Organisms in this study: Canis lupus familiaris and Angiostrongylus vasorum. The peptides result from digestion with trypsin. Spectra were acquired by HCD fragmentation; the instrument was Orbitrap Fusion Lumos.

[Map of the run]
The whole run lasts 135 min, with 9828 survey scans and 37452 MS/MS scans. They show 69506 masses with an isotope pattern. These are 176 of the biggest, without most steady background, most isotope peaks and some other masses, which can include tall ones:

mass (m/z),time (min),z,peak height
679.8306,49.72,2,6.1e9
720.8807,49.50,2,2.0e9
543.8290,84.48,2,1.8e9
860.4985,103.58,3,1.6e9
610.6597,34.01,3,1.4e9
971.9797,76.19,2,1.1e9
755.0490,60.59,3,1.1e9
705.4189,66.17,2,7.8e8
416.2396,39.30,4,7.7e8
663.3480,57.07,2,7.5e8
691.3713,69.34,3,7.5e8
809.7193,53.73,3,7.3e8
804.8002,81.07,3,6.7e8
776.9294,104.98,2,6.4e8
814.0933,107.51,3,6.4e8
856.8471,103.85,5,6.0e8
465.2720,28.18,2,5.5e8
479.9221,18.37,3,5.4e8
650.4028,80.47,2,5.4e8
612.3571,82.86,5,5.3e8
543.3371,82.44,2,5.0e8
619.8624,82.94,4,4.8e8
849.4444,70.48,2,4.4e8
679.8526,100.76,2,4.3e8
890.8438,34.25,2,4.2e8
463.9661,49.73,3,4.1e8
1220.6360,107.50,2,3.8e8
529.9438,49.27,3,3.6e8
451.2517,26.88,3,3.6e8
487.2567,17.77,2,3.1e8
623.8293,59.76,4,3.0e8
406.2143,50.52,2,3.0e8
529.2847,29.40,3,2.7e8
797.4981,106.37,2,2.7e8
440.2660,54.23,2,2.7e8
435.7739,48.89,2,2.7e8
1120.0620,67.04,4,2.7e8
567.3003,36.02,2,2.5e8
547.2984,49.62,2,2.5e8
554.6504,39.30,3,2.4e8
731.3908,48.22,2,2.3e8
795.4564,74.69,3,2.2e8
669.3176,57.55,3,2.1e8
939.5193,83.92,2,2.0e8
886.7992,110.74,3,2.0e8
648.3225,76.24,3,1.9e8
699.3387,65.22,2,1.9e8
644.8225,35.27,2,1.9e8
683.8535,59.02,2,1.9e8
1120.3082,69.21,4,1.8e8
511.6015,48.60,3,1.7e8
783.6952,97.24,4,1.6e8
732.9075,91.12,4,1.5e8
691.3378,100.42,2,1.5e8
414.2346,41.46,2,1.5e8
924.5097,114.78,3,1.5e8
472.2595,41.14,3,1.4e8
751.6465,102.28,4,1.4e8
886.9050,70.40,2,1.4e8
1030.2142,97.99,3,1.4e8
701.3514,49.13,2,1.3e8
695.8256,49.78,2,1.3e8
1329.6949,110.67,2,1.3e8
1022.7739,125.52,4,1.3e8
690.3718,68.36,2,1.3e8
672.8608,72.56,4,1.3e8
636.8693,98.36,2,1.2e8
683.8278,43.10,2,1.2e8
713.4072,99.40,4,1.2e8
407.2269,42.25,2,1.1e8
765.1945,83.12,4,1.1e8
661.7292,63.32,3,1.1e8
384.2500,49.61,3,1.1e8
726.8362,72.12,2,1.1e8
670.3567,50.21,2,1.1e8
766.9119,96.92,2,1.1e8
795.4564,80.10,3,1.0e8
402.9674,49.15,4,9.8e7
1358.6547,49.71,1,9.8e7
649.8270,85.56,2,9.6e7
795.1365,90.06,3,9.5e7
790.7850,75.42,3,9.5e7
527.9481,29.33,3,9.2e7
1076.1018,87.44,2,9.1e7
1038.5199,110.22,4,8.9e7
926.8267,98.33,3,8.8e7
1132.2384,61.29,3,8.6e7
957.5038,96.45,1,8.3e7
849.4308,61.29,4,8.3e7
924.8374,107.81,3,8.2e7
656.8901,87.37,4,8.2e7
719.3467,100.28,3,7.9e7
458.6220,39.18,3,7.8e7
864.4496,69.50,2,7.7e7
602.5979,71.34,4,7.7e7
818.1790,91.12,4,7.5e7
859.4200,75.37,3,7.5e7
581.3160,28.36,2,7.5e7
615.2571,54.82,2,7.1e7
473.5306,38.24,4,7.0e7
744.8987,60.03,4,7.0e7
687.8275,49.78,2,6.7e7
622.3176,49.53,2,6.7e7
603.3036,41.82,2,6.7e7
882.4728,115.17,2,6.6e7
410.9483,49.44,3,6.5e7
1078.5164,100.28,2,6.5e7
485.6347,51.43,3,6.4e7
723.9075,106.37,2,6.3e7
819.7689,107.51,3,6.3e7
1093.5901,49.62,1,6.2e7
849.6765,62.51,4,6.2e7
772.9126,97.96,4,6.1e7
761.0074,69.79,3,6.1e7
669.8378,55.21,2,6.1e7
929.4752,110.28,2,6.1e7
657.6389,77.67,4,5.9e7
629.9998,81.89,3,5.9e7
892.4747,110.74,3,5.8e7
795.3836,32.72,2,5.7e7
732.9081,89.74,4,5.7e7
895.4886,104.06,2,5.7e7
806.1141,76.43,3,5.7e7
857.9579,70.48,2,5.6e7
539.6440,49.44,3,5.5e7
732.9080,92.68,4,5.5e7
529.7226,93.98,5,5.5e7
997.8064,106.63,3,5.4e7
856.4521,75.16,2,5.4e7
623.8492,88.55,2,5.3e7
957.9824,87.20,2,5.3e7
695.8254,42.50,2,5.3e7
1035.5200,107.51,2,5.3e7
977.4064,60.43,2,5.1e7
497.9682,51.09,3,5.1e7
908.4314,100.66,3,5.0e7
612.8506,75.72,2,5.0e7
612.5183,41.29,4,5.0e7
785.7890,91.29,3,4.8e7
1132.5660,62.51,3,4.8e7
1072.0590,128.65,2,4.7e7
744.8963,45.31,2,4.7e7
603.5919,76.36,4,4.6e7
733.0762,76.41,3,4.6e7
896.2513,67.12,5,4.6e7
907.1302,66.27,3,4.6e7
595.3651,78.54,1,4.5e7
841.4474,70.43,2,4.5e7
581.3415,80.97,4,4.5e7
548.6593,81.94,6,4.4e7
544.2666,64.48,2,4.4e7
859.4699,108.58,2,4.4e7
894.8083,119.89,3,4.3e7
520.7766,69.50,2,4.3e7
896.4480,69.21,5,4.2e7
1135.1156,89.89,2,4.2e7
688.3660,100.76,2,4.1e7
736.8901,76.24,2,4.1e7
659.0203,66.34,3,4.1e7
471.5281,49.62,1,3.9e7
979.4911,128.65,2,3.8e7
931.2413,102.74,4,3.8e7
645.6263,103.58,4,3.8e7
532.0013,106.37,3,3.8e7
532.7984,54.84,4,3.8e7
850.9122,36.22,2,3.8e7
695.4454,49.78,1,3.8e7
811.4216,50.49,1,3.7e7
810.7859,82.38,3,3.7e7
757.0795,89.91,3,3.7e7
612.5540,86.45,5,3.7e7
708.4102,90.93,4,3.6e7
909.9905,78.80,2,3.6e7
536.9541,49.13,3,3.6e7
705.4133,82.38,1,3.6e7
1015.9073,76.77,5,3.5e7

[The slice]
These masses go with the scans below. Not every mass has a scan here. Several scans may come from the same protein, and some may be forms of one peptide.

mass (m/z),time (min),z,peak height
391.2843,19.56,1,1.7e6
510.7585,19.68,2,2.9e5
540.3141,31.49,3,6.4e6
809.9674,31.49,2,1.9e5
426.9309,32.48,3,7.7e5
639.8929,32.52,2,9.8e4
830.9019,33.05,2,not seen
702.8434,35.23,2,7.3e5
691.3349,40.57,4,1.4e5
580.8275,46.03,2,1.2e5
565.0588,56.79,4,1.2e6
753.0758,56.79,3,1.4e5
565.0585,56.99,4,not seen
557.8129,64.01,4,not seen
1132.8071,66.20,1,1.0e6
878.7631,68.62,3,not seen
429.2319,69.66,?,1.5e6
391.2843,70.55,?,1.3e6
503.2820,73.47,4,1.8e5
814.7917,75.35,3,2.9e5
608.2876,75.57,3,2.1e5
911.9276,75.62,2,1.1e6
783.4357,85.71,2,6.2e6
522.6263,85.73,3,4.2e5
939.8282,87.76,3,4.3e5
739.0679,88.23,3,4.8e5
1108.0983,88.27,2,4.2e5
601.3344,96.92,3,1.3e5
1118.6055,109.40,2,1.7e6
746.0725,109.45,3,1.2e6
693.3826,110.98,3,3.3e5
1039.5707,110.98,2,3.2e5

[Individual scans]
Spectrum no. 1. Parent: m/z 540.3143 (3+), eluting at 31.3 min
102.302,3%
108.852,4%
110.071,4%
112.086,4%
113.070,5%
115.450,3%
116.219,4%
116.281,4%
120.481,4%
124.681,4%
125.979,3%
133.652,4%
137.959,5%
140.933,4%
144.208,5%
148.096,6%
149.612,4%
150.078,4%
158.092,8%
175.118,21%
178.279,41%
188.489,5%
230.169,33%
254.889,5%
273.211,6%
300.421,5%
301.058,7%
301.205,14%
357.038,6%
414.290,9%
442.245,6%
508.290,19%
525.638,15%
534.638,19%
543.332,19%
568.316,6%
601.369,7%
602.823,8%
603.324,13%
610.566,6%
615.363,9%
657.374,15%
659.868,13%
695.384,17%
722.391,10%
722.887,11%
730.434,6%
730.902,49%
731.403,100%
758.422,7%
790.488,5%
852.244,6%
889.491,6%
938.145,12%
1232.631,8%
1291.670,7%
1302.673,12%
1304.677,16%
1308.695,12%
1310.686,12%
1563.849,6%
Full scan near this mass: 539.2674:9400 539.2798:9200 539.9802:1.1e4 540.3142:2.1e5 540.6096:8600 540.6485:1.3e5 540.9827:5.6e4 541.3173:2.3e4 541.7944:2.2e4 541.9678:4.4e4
Ranked matches:
- [TMT6plex]-AIENTNK[TMT6plex]NTR (confident)
From: Carboxypeptidase B2 (CPB2, A0A8C0SRM1, Canis lupus)
Identified fragments:
m/z 175.118: y1
m/z 603.324: y8(2+)
m/z 659.868: y9(2+)
m/z 301.205: b1
m/z 414.290: b2
m/z 543.332: b3
m/z 657.374: b4
m/z 758.422: b5
m/z 615.363: b7(2+)
m/z 158.092: y1-NH3
m/z 730.434: y4-NH3
m/z 273.211: a1
m/z 534.638: prec-NH3(3+)
m/z 112.086: Imm-R-NH3
m/z 230.169: tag ion

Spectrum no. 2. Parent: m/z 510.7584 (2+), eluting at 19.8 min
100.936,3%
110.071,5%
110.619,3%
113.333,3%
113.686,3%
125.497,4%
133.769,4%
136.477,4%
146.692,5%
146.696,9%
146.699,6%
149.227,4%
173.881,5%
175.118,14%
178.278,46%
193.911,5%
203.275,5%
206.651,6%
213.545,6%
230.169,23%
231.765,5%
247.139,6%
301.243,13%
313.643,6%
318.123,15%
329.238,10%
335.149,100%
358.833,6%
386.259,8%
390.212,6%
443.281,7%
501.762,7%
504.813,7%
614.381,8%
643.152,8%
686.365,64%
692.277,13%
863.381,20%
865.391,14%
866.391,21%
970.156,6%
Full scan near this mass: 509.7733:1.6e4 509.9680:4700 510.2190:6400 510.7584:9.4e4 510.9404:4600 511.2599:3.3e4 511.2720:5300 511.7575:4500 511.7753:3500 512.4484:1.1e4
Ranked matches:
- [TMT6plex]-VGGQDC[Carbamidomethyl]R (probable)
From: Coagulation factor X (F10, A0A8C0S477, Canis lupus)
Identified fragments:
m/z 175.118: y1
m/z 335.149: y2
m/z 692.277: y6
m/z 329.238: b1
m/z 386.259: b2
m/z 443.281: b3
m/z 686.365: b5
m/z 318.123: y2-NH3
m/z 301.243: a1
m/z 230.169: tag ion

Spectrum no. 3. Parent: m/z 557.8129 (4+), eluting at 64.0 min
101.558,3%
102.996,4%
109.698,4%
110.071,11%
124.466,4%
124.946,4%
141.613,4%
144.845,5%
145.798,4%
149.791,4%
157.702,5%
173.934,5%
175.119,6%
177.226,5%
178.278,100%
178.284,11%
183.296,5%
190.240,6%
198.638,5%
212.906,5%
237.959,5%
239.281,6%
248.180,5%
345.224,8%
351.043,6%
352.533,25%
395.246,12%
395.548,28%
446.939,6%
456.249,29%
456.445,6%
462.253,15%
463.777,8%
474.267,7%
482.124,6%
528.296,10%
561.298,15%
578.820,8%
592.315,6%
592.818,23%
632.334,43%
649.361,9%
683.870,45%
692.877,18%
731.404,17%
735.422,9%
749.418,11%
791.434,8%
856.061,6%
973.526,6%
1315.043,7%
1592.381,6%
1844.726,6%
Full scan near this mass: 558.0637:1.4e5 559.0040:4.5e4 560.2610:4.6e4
Ranked matches:
- [TMT6plex]-SK[TMT6plex]DHEELSLVASEAVR (confident)
From: Carboxypeptidase B2 (CPB2, A0A8C0SRM1, Canis lupus)
Identified fragments:
m/z 175.119: y1
m/z 345.224: y3
m/z 474.267: y4
m/z 561.298: y5
m/z 632.334: y6
m/z 731.404: y7
m/z 395.246: b3(2+)
m/z 463.777: b4(2+)
m/z 528.296: b5(2+)
m/z 352.533: b5(3+)
m/z 592.818: b6(2+)
m/z 395.548: b6(3+)
m/z 649.361: b7(2+)
m/z 692.877: b8(2+)
m/z 462.253: b8(3+)
m/z 749.418: b9(2+)
m/z 683.870: b8-H2O(2+)
m/z 110.071: Imm-H

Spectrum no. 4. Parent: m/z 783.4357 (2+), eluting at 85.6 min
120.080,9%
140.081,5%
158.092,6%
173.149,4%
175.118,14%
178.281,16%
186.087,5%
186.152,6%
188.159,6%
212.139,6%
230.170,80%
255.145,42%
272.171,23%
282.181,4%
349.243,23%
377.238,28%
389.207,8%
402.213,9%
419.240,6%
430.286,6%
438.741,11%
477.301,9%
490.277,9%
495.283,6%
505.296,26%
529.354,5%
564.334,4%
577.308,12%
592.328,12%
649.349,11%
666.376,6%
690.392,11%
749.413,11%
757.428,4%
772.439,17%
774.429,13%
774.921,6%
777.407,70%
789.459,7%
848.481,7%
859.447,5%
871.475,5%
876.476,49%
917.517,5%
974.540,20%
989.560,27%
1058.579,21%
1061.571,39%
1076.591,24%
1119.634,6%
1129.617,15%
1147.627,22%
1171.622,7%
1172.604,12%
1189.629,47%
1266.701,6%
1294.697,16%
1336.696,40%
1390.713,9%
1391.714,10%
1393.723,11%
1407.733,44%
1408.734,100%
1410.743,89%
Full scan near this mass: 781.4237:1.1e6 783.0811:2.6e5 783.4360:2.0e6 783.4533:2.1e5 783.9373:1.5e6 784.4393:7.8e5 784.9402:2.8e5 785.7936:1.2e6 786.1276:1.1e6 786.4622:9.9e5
Ranked matches:
- [TMT6plex]-FQSGQVLSAFPR (confident)
From: Carboxypeptidase B2 (CPB2, A0A8C0SRM1, Canis lupus)
Identified fragments:
m/z 175.118: y1
m/z 272.171: y2
m/z 419.240: y3
m/z 490.277: y4
m/z 577.308: y5
m/z 690.392: y6
m/z 789.459: y7
m/z 917.517: y8
m/z 974.540: y9
m/z 1061.571: y10
m/z 1189.629: y11
m/z 377.238: b1
m/z 505.296: b2
m/z 592.328: b3
m/z 649.349: b4
m/z 777.407: b5
m/z 876.476: b6
m/z 989.560: b7
m/z 1076.591: b8
m/z 1147.627: b9
m/z 1294.697: b10
m/z 158.092: y1-NH3
m/z 255.145: y2-NH3
m/z 402.213: y3-NH3
m/z 772.439: y7-NH3
m/z 1171.622: y11-H2O
m/z 1172.604: y11-NH3
m/z 859.447: b6-NH3
m/z 1058.579: b8-H2O
m/z 1129.617: b9-H2O
m/z 349.243: a1
m/z 477.301: a2
m/z 564.334: a3
m/z 749.413: a5
m/z 848.481: a6
m/z 1119.634: a9
m/z 1266.701: a10
m/z 774.429: prec-H2O(2+)
m/z 774.921: prec-NH3(2+)
m/z 186.087: GQ internal
m/z 120.080: Imm-F
m/z 230.170: tag ion

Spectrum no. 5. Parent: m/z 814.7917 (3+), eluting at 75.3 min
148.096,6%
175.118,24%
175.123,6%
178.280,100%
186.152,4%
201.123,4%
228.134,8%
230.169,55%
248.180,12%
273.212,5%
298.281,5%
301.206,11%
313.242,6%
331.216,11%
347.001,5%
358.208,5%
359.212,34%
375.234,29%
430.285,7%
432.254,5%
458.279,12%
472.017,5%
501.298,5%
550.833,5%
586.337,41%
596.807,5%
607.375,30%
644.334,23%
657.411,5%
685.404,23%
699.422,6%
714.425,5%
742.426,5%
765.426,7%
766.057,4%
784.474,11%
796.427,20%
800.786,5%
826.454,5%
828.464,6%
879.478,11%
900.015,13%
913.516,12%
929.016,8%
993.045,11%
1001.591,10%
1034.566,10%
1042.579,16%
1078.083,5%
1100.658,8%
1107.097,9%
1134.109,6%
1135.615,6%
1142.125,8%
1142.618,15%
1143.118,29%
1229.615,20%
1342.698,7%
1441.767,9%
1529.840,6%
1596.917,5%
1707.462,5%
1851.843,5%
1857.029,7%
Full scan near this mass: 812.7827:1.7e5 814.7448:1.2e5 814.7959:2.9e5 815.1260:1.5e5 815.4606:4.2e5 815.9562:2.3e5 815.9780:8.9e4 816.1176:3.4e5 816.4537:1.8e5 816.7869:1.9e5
Ranked matches:
- [TMT6plex]-EVQVVESGGDLVK[TMT6plex]PGDSLR (likely)
Identified fragments:
m/z 175.118: y1
m/z 375.234: y3
m/z 644.334: y6
m/z 1001.591: y7
m/z 501.298: y7(2+)
m/z 1100.658: y8
m/z 550.833: y8(2+)
m/z 607.375: y9(2+)
m/z 1529.840: y13
m/z 765.426: y13(2+)
m/z 879.478: y15(2+)
m/z 1857.029: y16
m/z 929.016: y16(2+)
m/z 993.045: y17(2+)
m/z 1042.579: y18(2+)
m/z 359.212: b1
m/z 458.279: b2
m/z 586.337: b3
m/z 685.404: b4
m/z 784.474: b5
m/z 913.516: b6
m/z 1229.615: b10
m/z 1342.698: b11
m/z 1441.767: b12
m/z 900.015: b13(2+)
m/z 1034.566: b16(2+)
m/z 1078.083: b17(2+)
m/z 358.208: y3-NH3
m/z 331.216: a1
m/z 430.285: a2
m/z 657.411: a4
m/z 201.123: SL internal
m/z 228.134: VQ internal
m/z 230.169: tag ion

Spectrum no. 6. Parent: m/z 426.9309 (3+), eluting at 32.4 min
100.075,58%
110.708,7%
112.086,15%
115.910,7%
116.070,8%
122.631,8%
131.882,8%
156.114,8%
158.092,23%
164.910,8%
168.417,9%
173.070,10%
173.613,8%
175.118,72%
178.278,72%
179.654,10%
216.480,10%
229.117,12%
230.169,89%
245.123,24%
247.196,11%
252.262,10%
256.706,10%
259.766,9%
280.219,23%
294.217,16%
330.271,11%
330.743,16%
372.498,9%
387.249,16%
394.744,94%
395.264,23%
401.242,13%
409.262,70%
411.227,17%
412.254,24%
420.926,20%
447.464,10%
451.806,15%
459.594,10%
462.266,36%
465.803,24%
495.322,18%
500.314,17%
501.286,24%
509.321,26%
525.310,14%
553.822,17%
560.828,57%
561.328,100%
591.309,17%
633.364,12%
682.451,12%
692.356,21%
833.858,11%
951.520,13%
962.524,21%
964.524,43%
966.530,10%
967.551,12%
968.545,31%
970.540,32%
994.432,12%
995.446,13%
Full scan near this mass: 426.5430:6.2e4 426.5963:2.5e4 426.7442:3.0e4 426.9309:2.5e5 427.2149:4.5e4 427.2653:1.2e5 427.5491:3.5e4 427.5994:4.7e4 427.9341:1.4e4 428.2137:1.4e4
Ranked matches:
- [TMT6plex]-K[TMT6plex]TELSSR (confident)
From: C-C motif chemokine (CCL14, A0A8P0SMB4, Canis lupus)
Identified fragments:
m/z 175.118: y1
m/z 462.266: y4
m/z 591.309: y5
m/z 692.356: y6
m/z 294.217: b1(2+)
m/z 409.262: b3(2+)
m/z 465.803: b4(2+)
m/z 509.321: b5(2+)
m/z 158.092: y1-NH3
m/z 245.123: y2-NH3
m/z 500.314: b5-H2O(2+)
m/z 420.926: prec-H2O(3+)
m/z 112.086: Imm-R-NH3
m/z 230.169: tag ion

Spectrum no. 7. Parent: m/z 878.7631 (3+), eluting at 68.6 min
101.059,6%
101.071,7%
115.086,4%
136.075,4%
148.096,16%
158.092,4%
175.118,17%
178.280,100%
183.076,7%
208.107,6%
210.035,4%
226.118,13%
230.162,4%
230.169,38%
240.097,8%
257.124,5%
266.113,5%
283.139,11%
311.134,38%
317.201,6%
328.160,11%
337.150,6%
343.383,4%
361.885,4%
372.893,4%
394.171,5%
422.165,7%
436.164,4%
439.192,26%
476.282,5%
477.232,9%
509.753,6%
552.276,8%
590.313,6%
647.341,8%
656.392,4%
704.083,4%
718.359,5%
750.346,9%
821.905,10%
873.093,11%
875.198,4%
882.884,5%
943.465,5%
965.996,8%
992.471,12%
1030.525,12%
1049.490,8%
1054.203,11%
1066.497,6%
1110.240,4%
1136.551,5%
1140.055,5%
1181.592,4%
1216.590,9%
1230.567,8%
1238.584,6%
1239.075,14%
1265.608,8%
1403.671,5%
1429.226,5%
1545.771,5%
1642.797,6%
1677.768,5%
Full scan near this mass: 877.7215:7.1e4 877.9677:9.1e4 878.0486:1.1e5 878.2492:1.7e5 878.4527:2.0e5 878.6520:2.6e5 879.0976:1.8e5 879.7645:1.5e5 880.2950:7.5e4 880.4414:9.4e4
Ranked matches:
- [TMT6plex]-SC[Carbamidomethyl]IC[Carbamidomethyl]LEGYEGK[TMT6plex]NC[Carbamidomethyl]ELSTR (confident)
From: Coagulation factor X (F10, A0A8C0S477, Canis lupus)
Identified fragments:
m/z 175.118: y1
m/z 476.282: y4
m/z 647.341: y9(2+)
m/z 1642.797: y12
m/z 821.905: y12(2+)
m/z 317.201: b1
m/z 477.232: b2
m/z 590.313: b3
m/z 750.346: b4
m/z 992.471: b6
m/z 1049.490: b7
m/z 1136.551: b15(2+)
m/z 158.092: y1-NH3
m/z 136.075: Imm-Y
m/z 230.169: tag ion

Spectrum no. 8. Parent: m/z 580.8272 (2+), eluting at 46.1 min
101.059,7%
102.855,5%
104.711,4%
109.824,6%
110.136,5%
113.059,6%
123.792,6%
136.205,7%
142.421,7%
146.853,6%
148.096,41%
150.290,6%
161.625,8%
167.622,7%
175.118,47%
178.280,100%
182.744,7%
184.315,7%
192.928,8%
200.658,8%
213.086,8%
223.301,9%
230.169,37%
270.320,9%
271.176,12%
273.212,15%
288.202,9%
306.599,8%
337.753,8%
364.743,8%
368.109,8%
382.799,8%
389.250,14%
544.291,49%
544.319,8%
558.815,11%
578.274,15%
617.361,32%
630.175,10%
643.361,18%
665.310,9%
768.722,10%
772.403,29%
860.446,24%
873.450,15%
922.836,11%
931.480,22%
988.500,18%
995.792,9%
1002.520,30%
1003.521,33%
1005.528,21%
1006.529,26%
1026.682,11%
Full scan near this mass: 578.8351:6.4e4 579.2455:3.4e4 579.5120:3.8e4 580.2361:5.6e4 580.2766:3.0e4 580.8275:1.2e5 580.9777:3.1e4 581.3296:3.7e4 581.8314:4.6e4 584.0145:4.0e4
Ranked matches:
- [TMT6plex]-AGADVETLR (confident)
From: Sulfhydryl oxidase (QSOX1, A0A8C0PUZ8, Canis lupus)
Identified fragments:
m/z 175.118: y1
m/z 288.202: y2
m/z 389.250: y3
m/z 617.361: y5
m/z 860.446: y8
m/z 544.291: b4
m/z 643.361: b5
m/z 772.403: b6
m/z 873.450: b7
m/z 271.176: y2-NH3
m/z 273.212: a1
m/z 230.169: tag ion

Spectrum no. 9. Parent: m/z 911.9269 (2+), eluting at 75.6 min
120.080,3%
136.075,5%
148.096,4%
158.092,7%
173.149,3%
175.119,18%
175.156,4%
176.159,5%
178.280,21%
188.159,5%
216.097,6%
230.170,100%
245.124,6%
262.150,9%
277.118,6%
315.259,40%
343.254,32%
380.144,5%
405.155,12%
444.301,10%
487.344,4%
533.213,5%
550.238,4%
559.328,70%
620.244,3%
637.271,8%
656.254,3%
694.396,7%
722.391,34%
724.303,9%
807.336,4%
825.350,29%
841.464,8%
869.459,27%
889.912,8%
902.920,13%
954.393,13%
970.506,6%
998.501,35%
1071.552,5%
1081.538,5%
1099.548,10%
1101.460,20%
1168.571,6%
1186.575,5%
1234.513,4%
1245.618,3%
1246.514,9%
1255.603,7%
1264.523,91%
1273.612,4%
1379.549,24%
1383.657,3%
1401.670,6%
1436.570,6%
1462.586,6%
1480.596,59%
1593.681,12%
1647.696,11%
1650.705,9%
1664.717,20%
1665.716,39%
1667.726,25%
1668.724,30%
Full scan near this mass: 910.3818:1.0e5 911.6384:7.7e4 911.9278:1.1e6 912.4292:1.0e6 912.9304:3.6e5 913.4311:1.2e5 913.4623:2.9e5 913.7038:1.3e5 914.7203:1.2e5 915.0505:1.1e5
Ranked matches:
- [TMT6plex]-ITDYFETSSQC[Carbamidomethyl]SR (confident)
From: C-C motif chemokine (CCL14, A0A8P0SMB4, Canis lupus)
Identified fragments:
m/z 175.119: y1
m/z 262.150: y2
m/z 550.238: y4
m/z 637.271: y5
m/z 724.303: y6
m/z 825.350: y7
m/z 954.393: y8
m/z 1101.460: y9
m/z 1264.523: y10
m/z 1379.549: y11
m/z 1480.596: y12
m/z 343.254: b1
m/z 444.301: b2
m/z 559.328: b3
m/z 722.391: b4
m/z 869.459: b5
m/z 998.501: b6
m/z 1099.548: b7
m/z 1186.575: b8
m/z 1273.612: b9
m/z 1401.670: b10
m/z 158.092: y1-NH3
m/z 245.124: y2-NH3
m/z 405.155: y3-NH3
m/z 533.213: y4-NH3
m/z 620.244: y5-NH3
m/z 807.336: y7-H2O
m/z 1246.514: y10-H2O
m/z 1462.586: y12-H2O
m/z 1081.538: b7-H2O
m/z 1168.571: b8-H2O
m/z 1255.603: b9-H2O
m/z 1383.657: b10-H2O
m/z 315.259: a1
m/z 694.396: a4
m/z 841.464: a5
m/z 970.506: a6
m/z 1071.552: a7
m/z 1245.618: a9
m/z 902.920: prec-H2O(2+)
m/z 216.097: SQ internal
m/z 277.118: FE internal
m/z 380.144: TDY internal
m/z 120.080: Imm-F
m/z 136.075: Imm-Y
m/z 230.170: tag ion

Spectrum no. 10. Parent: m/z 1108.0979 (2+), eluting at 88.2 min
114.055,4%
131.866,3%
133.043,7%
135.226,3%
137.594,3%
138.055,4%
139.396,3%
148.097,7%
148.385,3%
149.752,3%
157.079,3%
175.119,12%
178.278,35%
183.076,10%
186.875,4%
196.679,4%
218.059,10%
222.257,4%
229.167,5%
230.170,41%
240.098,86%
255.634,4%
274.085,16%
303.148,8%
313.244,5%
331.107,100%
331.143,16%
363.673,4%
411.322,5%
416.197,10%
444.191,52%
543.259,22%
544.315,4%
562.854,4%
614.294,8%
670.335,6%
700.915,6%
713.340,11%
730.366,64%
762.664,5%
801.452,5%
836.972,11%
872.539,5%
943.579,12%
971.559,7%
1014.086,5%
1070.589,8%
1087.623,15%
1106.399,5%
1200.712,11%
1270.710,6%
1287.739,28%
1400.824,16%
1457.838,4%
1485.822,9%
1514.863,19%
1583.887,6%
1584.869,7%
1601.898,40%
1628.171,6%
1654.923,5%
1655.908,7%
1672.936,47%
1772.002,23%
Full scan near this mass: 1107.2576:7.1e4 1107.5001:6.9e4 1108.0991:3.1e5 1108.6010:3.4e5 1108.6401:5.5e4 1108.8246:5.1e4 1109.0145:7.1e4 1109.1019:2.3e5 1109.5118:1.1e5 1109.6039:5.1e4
Ranked matches:
- [Acetyl]-AC[Carbamidomethyl]GLVASNLSLK[TMT6plex]PGQC[Carbamidomethyl]LR (confident)
From: Galectin (A0A8C0QJS6, Canis lupus)
Identified fragments:
m/z 175.119: y1
m/z 730.366: y6
m/z 1087.623: y7
m/z 1200.712: y8
m/z 1287.739: y9
m/z 1400.824: y10
m/z 700.915: y10(2+)
m/z 1514.863: y11
m/z 1601.898: y12
m/z 801.452: y12(2+)
m/z 1672.936: y13
m/z 836.972: y13(2+)
m/z 1772.002: y14
m/z 971.559: y16(2+)
m/z 114.055: b1
m/z 274.085: b2
m/z 331.107: b3
m/z 444.191: b4
m/z 543.259: b5
m/z 614.294: b6
m/z 1485.822: b12
m/z 713.340: y6-NH3
m/z 1070.589: y7-NH3
m/z 1270.710: y9-NH3
m/z 1583.887: y12-H2O
m/z 1584.869: y12-NH3
m/z 1654.923: y13-H2O
m/z 1655.908: y13-NH3
m/z 416.197: a4
m/z 1457.838: a12
m/z 218.059: C[Carbamidomethyl]G internal
m/z 331.143: C[Carbamidomethyl]GL internal
m/z 133.043: Imm-C(cam)
m/z 230.170: tag ion

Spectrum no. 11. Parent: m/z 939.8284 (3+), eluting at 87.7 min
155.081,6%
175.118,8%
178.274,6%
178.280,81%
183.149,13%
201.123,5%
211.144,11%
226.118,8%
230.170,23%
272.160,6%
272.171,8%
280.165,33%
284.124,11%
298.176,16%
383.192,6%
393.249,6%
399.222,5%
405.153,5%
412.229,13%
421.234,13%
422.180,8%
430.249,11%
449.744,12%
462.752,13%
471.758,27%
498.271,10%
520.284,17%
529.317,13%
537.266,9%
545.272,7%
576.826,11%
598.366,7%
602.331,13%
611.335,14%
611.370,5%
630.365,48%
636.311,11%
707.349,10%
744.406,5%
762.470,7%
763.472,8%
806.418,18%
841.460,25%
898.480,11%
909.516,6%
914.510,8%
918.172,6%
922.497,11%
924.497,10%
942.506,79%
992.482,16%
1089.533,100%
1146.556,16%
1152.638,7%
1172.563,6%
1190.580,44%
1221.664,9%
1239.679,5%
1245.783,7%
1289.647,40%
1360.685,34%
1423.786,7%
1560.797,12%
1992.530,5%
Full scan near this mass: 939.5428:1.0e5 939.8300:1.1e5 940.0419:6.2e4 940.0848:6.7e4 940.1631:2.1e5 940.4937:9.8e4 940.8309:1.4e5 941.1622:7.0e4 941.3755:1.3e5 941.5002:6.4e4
Ranked matches:
- [TMT6plex]-GEAVMTQTPLSLAVTPGEVATISC[Carbamidomethyl]R (possible)
Identified fragments:
m/z 175.118: y1
m/z 422.180: y3
m/z 636.311: y5
m/z 707.349: y6
m/z 806.418: y7
m/z 992.482: y9
m/z 1089.533: y10
m/z 545.272: y10(2+)
m/z 1190.580: y11
m/z 1289.647: y12
m/z 1360.685: y13
m/z 1560.797: y15
m/z 405.153: y3-NH3
m/z 1172.563: y11-H2O
m/z 272.160: SLA internal
m/z 280.165: PLS-H2O internal
m/z 284.124: PGE internal
m/z 298.176: PLS internal
m/z 383.192: PGEV internal
m/z 399.222: TPLS internal
m/z 230.170: tag ion

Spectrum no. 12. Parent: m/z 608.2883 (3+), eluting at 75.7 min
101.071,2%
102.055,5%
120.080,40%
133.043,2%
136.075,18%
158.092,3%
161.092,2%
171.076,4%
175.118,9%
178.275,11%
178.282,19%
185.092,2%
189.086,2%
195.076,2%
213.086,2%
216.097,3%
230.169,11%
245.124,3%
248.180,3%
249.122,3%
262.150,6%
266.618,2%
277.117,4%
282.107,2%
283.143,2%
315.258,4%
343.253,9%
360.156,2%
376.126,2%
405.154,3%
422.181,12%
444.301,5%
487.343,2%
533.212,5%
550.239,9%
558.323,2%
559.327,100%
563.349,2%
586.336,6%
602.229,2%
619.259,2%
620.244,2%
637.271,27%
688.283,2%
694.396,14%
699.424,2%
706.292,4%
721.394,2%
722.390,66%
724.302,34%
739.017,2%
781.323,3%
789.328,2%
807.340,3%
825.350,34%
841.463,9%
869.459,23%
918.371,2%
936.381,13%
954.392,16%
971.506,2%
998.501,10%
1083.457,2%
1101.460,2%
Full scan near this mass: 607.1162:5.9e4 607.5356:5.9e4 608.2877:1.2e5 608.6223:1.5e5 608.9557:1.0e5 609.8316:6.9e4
The same neutral mass as scan 9, at another charge and at about the same time. Shared peaks include scan 9's y1, y2, y4, y5, y6, y7, y8 and y9.
Ranked matches:
- [TMT6plex]-ITDYFETSSQC[Carbamidomethyl]SR (confident)
From: C-C motif chemokine (CCL14, A0A8P0SMB4, Canis lupus)
Identified fragments:
m/z 175.118: y1
m/z 262.150: y2
m/z 422.181: y3
m/z 550.239: y4
m/z 637.271: y5
m/z 724.302: y6
m/z 825.350: y7
m/z 954.392: y8
m/z 1101.460: y9
m/z 343.253: b1
m/z 444.301: b2
m/z 559.327: b3
m/z 722.390: b4
m/z 869.459: b5
m/z 998.501: b6
m/z 158.092: y1-NH3
m/z 245.124: y2-NH3
m/z 405.154: y3-NH3
m/z 533.212: y4-NH3
m/z 266.618: y4-H2O(2+)
m/z 619.259: y5-H2O
m/z 620.244: y5-NH3
m/z 706.292: y6-H2O
m/z 807.340: y7-H2O
m/z 936.381: y8-H2O
m/z 1083.457: y9-H2O
m/z 315.258: a1
m/z 694.396: a4
m/z 841.463: a5
m/z 161.092: TS-CO internal
m/z 171.076: TS-H2O internal
m/z 189.086: TS internal
m/z 216.097: SQ internal
m/z 249.122: FE-CO internal
m/z 277.117: FE internal
m/z 376.126: SQC[Carbamidomethyl] internal
m/z 101.071: Imm-Q
m/z 102.055: Imm-E
m/z 120.080: Imm-F
m/z 133.043: Imm-C(cam)
m/z 136.075: Imm-Y
m/z 230.169: tag ion

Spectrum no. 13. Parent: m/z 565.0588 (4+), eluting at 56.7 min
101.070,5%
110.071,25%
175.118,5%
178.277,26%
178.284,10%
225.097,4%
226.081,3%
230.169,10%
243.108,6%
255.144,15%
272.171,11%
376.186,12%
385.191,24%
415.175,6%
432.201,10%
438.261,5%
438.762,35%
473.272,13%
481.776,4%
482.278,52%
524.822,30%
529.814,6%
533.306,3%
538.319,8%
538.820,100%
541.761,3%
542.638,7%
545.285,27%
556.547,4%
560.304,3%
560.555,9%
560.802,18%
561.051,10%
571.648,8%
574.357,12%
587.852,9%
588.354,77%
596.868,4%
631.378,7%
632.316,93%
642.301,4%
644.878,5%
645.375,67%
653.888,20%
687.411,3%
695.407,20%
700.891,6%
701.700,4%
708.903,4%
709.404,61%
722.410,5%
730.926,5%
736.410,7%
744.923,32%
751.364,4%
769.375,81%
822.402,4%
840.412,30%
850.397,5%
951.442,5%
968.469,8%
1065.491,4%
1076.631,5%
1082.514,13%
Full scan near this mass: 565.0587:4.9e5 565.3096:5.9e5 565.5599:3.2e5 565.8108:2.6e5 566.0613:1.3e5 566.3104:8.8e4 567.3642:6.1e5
Ranked matches:
- [TMT6plex]-SSK[TMT6plex]DSLVNQAHSLC[Carbamidomethyl]PR (confident)
From: Apolipoprotein C-IV (APOC4, A0A8C0M367, Canis lupus)
Identified fragments:
m/z 175.118: y1
m/z 272.171: y2
m/z 432.201: y3
m/z 545.285: y4
m/z 632.316: y5
m/z 769.375: y6
m/z 385.191: y6(2+)
m/z 840.412: y7
m/z 968.469: y8
m/z 1082.514: y9
m/z 541.761: y9(2+)
m/z 438.762: b4(2+)
m/z 482.278: b5(2+)
m/z 1076.631: b6
m/z 538.820: b6(2+)
m/z 588.354: b7(2+)
m/z 645.375: b8(2+)
m/z 709.404: b9(2+)
m/z 744.923: b10(2+)
m/z 542.638: b11(3+)
m/z 571.648: b12(3+)
m/z 255.144: y2-NH3
m/z 415.175: y3-NH3
m/z 751.364: y6-H2O
m/z 376.186: y6-H2O(2+)
m/z 822.402: y7-H2O
m/z 951.442: y8-NH3
m/z 1065.491: y9-NH3
m/z 473.272: b5-H2O(2+)
m/z 529.814: b6-H2O(2+)
m/z 700.891: b9-NH3(2+)
m/z 736.410: b10-NH3(2+)
m/z 560.555: prec-H2O(4+)
m/z 560.802: prec-NH3(4+)
m/z 225.097: HS internal
m/z 243.108: NQ internal
m/z 101.070: Imm-Q
m/z 110.071: Imm-H
m/z 230.169: tag ion
m/z 561.051: prec-NH3(4+) 13C

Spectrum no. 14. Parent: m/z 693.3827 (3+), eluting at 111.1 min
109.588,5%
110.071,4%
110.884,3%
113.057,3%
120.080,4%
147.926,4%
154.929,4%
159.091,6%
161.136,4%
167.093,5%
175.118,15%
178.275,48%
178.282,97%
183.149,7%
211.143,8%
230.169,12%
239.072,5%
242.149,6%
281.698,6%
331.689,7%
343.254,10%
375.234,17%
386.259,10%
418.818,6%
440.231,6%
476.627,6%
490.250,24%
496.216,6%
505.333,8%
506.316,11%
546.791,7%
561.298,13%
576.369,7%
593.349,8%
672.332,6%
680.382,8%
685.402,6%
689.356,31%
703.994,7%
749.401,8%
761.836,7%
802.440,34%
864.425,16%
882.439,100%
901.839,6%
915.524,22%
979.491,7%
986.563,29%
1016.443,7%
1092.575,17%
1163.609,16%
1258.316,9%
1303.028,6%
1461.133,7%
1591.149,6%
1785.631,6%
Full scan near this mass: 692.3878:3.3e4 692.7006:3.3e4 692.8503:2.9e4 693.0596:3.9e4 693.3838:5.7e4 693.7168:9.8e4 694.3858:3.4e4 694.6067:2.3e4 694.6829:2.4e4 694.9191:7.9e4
Ranked matches:
- [TMT6plex]-LYSSSDPLALLQADTVR (confident)
From: Sulfhydryl oxidase (QSOX1, A0A8C0PUZ8, Canis lupus)
Identified fragments:
m/z 175.118: y1
m/z 375.234: y3
m/z 561.298: y5
m/z 689.356: y6
m/z 802.440: y7
m/z 915.524: y8
m/z 986.563: y9
m/z 343.254: b1
m/z 506.316: b2
m/z 593.349: b3
m/z 680.382: b4
m/z 882.439: b6
m/z 979.491: b7
m/z 1092.575: b8
m/z 1163.609: b9
m/z 672.332: y6-NH3
m/z 749.401: b5-H2O
m/z 864.425: b6-H2O
m/z 183.149: PL-CO internal
m/z 211.143: PL internal
m/z 242.149: LQ internal
m/z 230.169: tag ion

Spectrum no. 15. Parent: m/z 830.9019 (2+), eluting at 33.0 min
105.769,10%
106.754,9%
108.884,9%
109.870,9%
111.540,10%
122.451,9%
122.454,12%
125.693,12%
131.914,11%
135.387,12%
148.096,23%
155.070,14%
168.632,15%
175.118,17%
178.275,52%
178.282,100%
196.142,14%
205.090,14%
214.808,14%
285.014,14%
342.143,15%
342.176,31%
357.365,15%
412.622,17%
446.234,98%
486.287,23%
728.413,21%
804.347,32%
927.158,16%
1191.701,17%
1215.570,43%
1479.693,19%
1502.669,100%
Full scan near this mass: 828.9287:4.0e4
Ranked matches:
- [TMT6plex]-AGQLEEGGEDSPSR (likely)
From: Serpin family D member 1 (SERPIND1, A0A8I3PPY1, Canis lupus), if the peptide is right
Identified fragments:
m/z 175.118: y1
m/z 446.234: y4
m/z 804.347: y8
m/z 486.287: b3
m/z 728.413: b5
m/z 1215.570: b10
m/z 342.176: y3-NH3

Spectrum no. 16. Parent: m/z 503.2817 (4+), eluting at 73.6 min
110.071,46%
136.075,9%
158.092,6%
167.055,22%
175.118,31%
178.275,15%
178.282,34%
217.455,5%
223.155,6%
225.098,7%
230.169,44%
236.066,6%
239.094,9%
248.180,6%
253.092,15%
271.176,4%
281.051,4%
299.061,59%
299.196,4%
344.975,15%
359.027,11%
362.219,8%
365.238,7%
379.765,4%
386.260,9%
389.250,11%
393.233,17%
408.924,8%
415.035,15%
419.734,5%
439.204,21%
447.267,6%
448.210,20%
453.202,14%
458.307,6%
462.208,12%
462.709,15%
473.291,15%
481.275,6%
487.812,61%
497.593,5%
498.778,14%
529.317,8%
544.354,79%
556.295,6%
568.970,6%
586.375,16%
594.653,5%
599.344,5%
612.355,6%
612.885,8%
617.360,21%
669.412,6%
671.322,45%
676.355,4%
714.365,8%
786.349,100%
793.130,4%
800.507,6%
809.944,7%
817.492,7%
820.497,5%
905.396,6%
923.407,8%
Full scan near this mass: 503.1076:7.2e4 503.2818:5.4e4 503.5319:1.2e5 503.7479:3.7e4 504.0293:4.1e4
Ranked matches:
- [TMT6plex]-YYDDHLK[TMT6plex]DLTLR (confident)
From: Apolipoprotein C-IV (APOC4, A0A8C0M367, Canis lupus)
Identified fragments:
m/z 175.118: y1
m/z 389.250: y3
m/z 617.360: y5
m/z 487.812: y6(2+)
m/z 544.354: y7(2+)
m/z 612.885: y8(2+)
m/z 408.924: y8(3+)
m/z 447.267: y9(3+)
m/z 393.233: b1
m/z 556.295: b2
m/z 671.322: b3
m/z 786.349: b4
m/z 923.407: b5
m/z 462.208: b5(2+)
m/z 158.092: y1-NH3
m/z 271.176: y2-NH3
m/z 599.344: y5-H2O
m/z 905.396: b5-H2O
m/z 453.202: b5-H2O(2+)
m/z 365.238: a1
m/z 498.778: prec-H2O(4+)
m/z 225.098: DH-CO internal
m/z 253.092: DH internal
m/z 473.291: K[TMT6plex]D internal
m/z 586.375: LK[TMT6plex]D internal
m/z 110.071: Imm-H
m/z 136.075: Imm-Y
m/z 230.169: tag ion

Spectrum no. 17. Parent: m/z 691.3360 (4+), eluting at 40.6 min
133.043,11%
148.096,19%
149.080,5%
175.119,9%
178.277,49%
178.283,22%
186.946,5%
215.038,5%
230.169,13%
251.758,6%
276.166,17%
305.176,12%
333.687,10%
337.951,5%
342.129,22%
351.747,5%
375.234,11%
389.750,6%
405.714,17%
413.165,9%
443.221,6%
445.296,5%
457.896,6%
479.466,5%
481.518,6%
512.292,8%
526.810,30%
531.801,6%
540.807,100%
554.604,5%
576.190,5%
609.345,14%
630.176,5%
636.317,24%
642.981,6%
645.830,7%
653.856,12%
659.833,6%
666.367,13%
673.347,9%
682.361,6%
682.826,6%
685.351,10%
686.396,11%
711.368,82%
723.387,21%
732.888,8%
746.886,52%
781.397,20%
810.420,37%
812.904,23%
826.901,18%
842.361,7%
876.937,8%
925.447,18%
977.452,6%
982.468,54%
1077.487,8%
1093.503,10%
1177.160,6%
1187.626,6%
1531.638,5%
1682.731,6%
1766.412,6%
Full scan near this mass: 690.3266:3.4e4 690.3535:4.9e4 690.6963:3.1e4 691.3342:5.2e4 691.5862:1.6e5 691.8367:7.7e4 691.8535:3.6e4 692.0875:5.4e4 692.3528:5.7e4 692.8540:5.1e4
Ranked matches:
- [TMT6plex]-AGYDSK[TMT6plex]PEDAC[Carbamidomethyl]QGDSGGPHVTR (confident)
From: Coagulation factor X (F10, A0A8C0S477, Canis lupus)
Identified fragments:
m/z 175.119: y1
m/z 276.166: y2
m/z 375.234: y3
m/z 512.292: y4
m/z 609.345: y5
m/z 305.176: y5(2+)
m/z 666.367: y6
m/z 333.687: y6(2+)
m/z 723.387: y7
m/z 810.420: y8
m/z 405.714: y8(2+)
m/z 925.447: y9
m/z 982.468: y10
m/z 636.317: b4
m/z 540.807: b6(2+)
m/z 653.856: b8(2+)
m/z 711.368: b9(2+)
m/z 746.886: b10(2+)
m/z 826.901: b11(2+)
m/z 1077.487: b17(2+)
m/z 1093.503: y11-NH3
m/z 531.801: b6-H2O(2+)
m/z 342.129: PED internal
m/z 413.165: PEDA internal
m/z 445.296: SK[TMT6plex] internal
m/z 133.043: Imm-C(cam)
m/z 230.169: tag ion

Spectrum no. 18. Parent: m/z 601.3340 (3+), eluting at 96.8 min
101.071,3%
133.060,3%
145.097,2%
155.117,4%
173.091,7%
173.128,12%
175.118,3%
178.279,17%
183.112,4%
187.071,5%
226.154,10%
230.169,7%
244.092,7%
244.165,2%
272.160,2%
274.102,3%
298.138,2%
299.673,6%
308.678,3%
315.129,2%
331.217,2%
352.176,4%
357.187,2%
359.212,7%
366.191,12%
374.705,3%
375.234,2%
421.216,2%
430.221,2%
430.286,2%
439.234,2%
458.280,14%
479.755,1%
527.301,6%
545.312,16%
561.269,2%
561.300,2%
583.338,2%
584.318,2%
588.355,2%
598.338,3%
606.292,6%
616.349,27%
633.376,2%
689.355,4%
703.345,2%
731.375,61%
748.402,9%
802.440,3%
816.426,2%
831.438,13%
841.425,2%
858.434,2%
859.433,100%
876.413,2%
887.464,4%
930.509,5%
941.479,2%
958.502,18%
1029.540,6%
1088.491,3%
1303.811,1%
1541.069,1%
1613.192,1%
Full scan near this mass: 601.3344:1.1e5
Against scan 14, the neutral mass is about 276.15 Da lighter. The peaks in common include scan 14's y1, y3, y5, y6 and y7. Shifted by that mass: scan 14's b6 to 606.292 (b4 here), b7 to 703.345 (b5 here), b8 to 816.426 (b6 here), b9 to 887.464 (b7 here).
Ranked matches:
- [TMT6plex]-SSSDPLALLQADTVR (probable)
From: Sulfhydryl oxidase (QSOX1, A0A8C0PUZ8, Canis lupus)
Identified fragments:
m/z 175.118: y1
m/z 375.234: y3
m/z 561.300: y5
m/z 689.355: y6
m/z 802.440: y7
m/z 606.292: b4
m/z 703.345: b5
m/z 816.426: b6
m/z 887.464: b7
m/z 101.071: Imm-Q
m/z 230.169: tag ion

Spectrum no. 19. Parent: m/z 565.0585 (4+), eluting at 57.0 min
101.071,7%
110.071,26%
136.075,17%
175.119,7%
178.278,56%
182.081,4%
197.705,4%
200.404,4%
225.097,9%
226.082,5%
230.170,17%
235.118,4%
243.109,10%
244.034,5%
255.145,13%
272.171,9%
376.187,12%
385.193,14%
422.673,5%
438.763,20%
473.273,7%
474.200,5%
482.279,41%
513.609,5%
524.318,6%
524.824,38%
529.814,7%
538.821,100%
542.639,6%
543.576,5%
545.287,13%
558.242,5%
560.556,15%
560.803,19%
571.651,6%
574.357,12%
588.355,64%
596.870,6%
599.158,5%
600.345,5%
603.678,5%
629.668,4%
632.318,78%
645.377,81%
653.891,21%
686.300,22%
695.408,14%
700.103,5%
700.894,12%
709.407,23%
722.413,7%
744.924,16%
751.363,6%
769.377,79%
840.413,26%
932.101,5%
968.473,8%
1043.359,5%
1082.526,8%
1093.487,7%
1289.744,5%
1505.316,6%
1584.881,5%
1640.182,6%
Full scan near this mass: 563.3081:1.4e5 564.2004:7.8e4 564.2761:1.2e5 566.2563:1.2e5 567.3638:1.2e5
The same precursor as scan 13 and at about the same time. Shared peaks include scan 13's y1, y2, y4, y5, y6, y6(2+), y7 and y8.
Ranked matches:
- [TMT6plex]-SSK[TMT6plex]DSLVNQAHSLC[Carbamidomethyl]PR (confident)
From: Apolipoprotein C-IV (APOC4, A0A8C0M367, Canis lupus)
Identified fragments:
m/z 175.119: y1
m/z 272.171: y2
m/z 545.287: y4
m/z 632.318: y5
m/z 769.377: y6
m/z 385.193: y6(2+)
m/z 840.413: y7
m/z 968.473: y8
m/z 438.763: b4(2+)
m/z 482.279: b5(2+)
m/z 538.821: b6(2+)
m/z 588.355: b7(2+)
m/z 1289.744: b8
m/z 645.377: b8(2+)
m/z 709.407: b9(2+)
m/z 744.924: b10(2+)
m/z 542.639: b11(3+)
m/z 571.651: b12(3+)
m/z 255.145: y2-NH3
m/z 751.363: y6-H2O
m/z 376.187: y6-H2O(2+)
m/z 473.273: b5-H2O(2+)
m/z 529.814: b6-H2O(2+)
m/z 700.894: b9-NH3(2+)
m/z 560.556: prec-H2O(4+)
m/z 560.803: prec-NH3(4+)
m/z 225.097: HS internal
m/z 243.109: NQ internal
m/z 101.071: Imm-Q
m/z 110.071: Imm-H
m/z 230.170: tag ion

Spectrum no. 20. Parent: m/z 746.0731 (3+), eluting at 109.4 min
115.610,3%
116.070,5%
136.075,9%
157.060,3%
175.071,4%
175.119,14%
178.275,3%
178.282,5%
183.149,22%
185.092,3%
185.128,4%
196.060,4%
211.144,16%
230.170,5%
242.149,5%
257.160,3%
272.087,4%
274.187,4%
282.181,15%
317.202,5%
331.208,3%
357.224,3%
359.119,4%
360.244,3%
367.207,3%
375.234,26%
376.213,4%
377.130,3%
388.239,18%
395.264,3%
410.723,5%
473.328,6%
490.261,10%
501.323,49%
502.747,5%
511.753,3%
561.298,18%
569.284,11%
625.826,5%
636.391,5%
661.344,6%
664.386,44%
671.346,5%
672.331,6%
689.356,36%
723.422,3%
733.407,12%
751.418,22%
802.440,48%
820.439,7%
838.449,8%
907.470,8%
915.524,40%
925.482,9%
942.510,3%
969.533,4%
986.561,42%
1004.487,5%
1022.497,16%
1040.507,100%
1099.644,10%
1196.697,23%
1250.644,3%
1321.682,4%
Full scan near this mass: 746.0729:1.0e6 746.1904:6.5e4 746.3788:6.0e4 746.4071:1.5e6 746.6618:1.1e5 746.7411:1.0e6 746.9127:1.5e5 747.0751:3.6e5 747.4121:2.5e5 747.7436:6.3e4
Against scan 14, the neutral mass is about 158.07 Da heavier. Shared peaks include scan 14's y1, y3, y5, y6, y7, y8 and y9. Moved by the same mass: scan 14's b1 to 501.323 (b3 here), b2 to 664.386 (b4 here), b3 to 751.418 (b5 here), b4 to 838.449 (b6 here), b6 to 1040.507 (b8 here).
Ranked matches:
- [TMT6plex]-SALYSSSDPLALLQADTVR (confident)
From: Sulfhydryl oxidase (QSOX1, A0A8C0PUZ8, Canis lupus)
Identified fragments:
m/z 175.119: y1
m/z 274.187: y2
m/z 375.234: y3
m/z 490.261: y4
m/z 561.298: y5
m/z 689.356: y6
m/z 802.440: y7
m/z 915.524: y8
m/z 986.561: y9
m/z 1099.644: y10
m/z 1196.697: y11
m/z 317.202: b1
m/z 388.239: b2
m/z 501.323: b3
m/z 664.386: b4
m/z 751.418: b5
m/z 838.449: b6
m/z 925.482: b7
m/z 1040.507: b8
m/z 1250.644: b10
m/z 1321.682: b11
m/z 257.160: y2-NH3
m/z 357.224: y3-H2O
m/z 671.346: y6-H2O
m/z 672.331: y6-NH3
m/z 969.533: y9-NH3
m/z 733.407: b5-H2O
m/z 820.439: b6-H2O
m/z 907.470: b7-H2O
m/z 1022.497: b8-H2O
m/z 360.244: a2
m/z 473.328: a3
m/z 636.391: a4
m/z 723.422: a5
m/z 157.060: SS-H2O internal
m/z 175.071: SS internal
m/z 183.149: PL-CO internal
m/z 185.128: AL internal
m/z 211.144: PL internal
m/z 242.149: LQ internal
m/z 282.181: PLA internal
m/z 377.130: SSSD internal
m/z 395.264: PLAL internal
m/z 136.075: Imm-Y
m/z 230.170: tag ion

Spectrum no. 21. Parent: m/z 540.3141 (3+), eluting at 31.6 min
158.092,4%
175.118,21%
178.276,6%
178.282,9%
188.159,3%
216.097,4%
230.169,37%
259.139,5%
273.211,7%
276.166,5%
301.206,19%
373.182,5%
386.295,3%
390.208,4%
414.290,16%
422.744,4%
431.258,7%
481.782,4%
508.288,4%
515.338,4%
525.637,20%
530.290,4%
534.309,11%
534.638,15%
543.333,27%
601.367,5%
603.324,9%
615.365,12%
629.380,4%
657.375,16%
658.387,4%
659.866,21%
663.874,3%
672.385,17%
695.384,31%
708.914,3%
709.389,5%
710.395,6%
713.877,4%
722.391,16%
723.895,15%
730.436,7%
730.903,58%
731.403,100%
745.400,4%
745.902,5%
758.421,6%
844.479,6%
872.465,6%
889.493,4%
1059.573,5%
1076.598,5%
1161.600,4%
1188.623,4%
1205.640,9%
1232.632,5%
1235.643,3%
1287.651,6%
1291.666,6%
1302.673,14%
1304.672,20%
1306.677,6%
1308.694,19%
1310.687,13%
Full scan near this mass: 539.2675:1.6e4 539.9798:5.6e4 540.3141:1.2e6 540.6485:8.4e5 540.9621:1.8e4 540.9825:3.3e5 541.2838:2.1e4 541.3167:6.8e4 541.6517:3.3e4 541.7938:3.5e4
Same precursor as scan 1 and at about the same time. Recurring here: that scan's b2, b3, b4, b5, b7(2+), y1, y8(2+) and y9(2+).
Ranked matches:
- [TMT6plex]-AIENTNK[TMT6plex]NTR (confident)
From: Carboxypeptidase B2 (CPB2, A0A8C0SRM1, Canis lupus)
Identified fragments:
m/z 175.118: y1
m/z 276.166: y2
m/z 390.208: y3
m/z 431.258: y5(2+)
m/z 481.782: y6(2+)
m/z 1076.598: y7
m/z 1205.640: y8
m/z 603.324: y8(2+)
m/z 659.866: y9(2+)
m/z 301.206: b1
m/z 414.290: b2
m/z 543.333: b3
m/z 657.375: b4
m/z 758.421: b5
m/z 872.465: b6
m/z 615.365: b7(2+)
m/z 672.385: b8(2+)
m/z 158.092: y1-NH3
m/z 259.139: y2-NH3
m/z 373.182: y3-NH3
m/z 730.436: y4-NH3
m/z 844.479: y5-NH3
m/z 422.744: y5-NH3(2+)
m/z 1059.573: y7-NH3
m/z 530.290: y7-NH3(2+)
m/z 1188.623: y8-NH3
m/z 663.874: b8-NH3(2+)
m/z 273.211: a1
m/z 386.295: a2
m/z 515.338: a3
m/z 629.380: a4
m/z 534.309: prec-H2O(3+)
m/z 534.638: prec-NH3(3+)
m/z 230.169: tag ion

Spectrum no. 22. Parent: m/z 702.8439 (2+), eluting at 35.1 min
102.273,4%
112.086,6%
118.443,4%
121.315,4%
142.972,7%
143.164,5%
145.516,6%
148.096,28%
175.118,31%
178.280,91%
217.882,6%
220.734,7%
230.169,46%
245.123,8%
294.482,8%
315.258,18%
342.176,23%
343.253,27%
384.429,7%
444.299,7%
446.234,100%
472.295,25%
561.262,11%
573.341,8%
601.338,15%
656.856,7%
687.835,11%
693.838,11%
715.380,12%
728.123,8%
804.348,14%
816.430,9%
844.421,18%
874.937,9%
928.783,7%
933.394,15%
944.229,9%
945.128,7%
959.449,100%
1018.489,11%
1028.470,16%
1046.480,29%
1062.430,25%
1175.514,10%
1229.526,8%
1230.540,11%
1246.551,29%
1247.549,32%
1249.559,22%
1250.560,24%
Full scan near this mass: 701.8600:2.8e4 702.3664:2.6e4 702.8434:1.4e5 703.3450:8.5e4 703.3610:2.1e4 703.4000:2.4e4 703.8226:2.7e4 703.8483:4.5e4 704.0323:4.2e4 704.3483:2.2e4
Ranked matches:
- [TMT6plex]-LEEGGEDSPSR (confident)
From: Serpin family D member 1 (SERPIND1, A0A8I3PPY1, Canis lupus)
Identified fragments:
m/z 175.118: y1
m/z 446.234: y4
m/z 561.262: y5
m/z 804.348: y8
m/z 933.394: y9
m/z 1062.430: y10
m/z 343.253: b1
m/z 472.295: b2
m/z 601.338: b3
m/z 715.380: b5
m/z 844.421: b6
m/z 959.449: b7
m/z 1046.480: b8
m/z 245.123: y2-NH3
m/z 342.176: y3-NH3
m/z 1028.470: b8-H2O
m/z 315.258: a1
m/z 444.299: a2
m/z 573.341: a3
m/z 816.430: a6
m/z 1018.489: a8
m/z 693.838: prec-H2O(2+)
m/z 112.086: Imm-R-NH3
m/z 230.169: tag ion

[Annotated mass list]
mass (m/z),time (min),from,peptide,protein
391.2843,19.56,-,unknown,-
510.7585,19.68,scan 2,[TMT6plex]-VGGQDC[Carbamidomethyl]R,F10
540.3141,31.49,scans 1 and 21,[TMT6plex]-AIENTNK[TMT6plex]NTR,CPB2
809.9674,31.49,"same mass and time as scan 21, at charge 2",[TMT6plex]-AIENTNK[TMT6plex]NTR,CPB2
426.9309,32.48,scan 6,[TMT6plex]-K[TMT6plex]TELSSR,CCL14
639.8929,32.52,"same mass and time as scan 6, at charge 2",[TMT6plex]-K[TMT6plex]TELSSR,CCL14
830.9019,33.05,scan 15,[TMT6plex]-AGQLEEGGEDSPSR (uncertain),"SERPIND1, if the peptide is right"
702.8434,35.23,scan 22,[TMT6plex]-LEEGGEDSPSR,SERPIND1
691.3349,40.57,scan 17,[TMT6plex]-AGYDSK[TMT6plex]PEDAC[Carbamidomethyl]QGDSGGPHVTR,F10
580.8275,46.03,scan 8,[TMT6plex]-AGADVETLR,QSOX1
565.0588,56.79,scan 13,[TMT6plex]-SSK[TMT6plex]DSLVNQAHSLC[Carbamidomethyl]PR,APOC4
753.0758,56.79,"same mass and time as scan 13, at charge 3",[TMT6plex]-SSK[TMT6plex]DSLVNQAHSLC[Carbamidomethyl]PR,APOC4
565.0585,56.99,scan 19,[TMT6plex]-SSK[TMT6plex]DSLVNQAHSLC[Carbamidomethyl]PR,APOC4
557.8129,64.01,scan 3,[TMT6plex]-SK[TMT6plex]DHEELSLVASEAVR,CPB2
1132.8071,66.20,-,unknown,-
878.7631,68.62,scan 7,[TMT6plex]-SC[Carbamidomethyl]IC[Carbamidomethyl]LEGYEGK[TMT6plex]NC[Carbamidomethyl]ELSTR,F10
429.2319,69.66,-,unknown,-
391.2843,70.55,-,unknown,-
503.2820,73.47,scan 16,[TMT6plex]-YYDDHLK[TMT6plex]DLTLR,APOC4
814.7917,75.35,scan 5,[TMT6plex]-EVQVVESGGDLVK[TMT6plex]PGDSLR (uncertain),-
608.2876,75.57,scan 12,[TMT6plex]-ITDYFETSSQC[Carbamidomethyl]SR,CCL14
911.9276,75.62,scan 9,[TMT6plex]-ITDYFETSSQC[Carbamidomethyl]SR,CCL14
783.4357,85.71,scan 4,[TMT6plex]-FQSGQVLSAFPR,CPB2
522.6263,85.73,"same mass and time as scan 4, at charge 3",[TMT6plex]-FQSGQVLSAFPR,CPB2
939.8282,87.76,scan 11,[TMT6plex]-GEAVMTQTPLSLAVTPGEVATISC[Carbamidomethyl]R (only a guess),-
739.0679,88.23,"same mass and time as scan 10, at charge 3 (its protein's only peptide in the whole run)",[Acetyl]-AC[Carbamidomethyl]GLVASNLSLK[TMT6plex]PGQC[Carbamidomethyl]LR,Galectin (A0A8C0QJS6) (rests on one peptide)
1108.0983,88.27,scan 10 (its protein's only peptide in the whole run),[Acetyl]-AC[Carbamidomethyl]GLVASNLSLK[TMT6plex]PGQC[Carbamidomethyl]LR,Galectin (A0A8C0QJS6) (rests on one peptide)
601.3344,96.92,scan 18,[TMT6plex]-SSSDPLALLQADTVR,QSOX1
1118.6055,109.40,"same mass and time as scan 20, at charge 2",[TMT6plex]-SALYSSSDPLALLQADTVR,QSOX1
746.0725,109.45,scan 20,[TMT6plex]-SALYSSSDPLALLQADTVR,QSOX1
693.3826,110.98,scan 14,[TMT6plex]-LYSSSDPLALLQADTVR,QSOX1
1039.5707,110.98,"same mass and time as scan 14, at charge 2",[TMT6plex]-LYSSSDPLALLQADTVR,QSOX1

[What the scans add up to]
- Scans 1, 3, 4 and 21: 3 peptides of Carboxypeptidase B2 (CPB2, A0A8C0SRM1, Canis lupus). These scans cover residues 23-34 and 327-352 of its 423 residues.
- Scans 2, 7 and 17: 3 peptides of Coagulation factor X (F10, A0A8C0S477, Canis lupus). These scans cover residues 116-133, 248-254 and 417-438 of its 493 residues.
- Scans 6, 9 and 12: 2 peptides of C-C motif chemokine (CCL14, A0A8P0SMB4, Canis lupus). These scans cover residues 61-67 and 89-101 of its 134 residues.
- Scans 8, 14, 18 and 20: 4 peptides of Sulfhydryl oxidase (QSOX1, A0A8C0PUZ8, Canis lupus). These scans cover residues 31-49 and 137-145 of its 740 residues.
- Scans 13, 16 and 19: 2 peptides of Apolipoprotein C-IV (APOC4, A0A8C0M367, Canis lupus). These scans cover residues 81-92 and 99-114 of its 122 residues.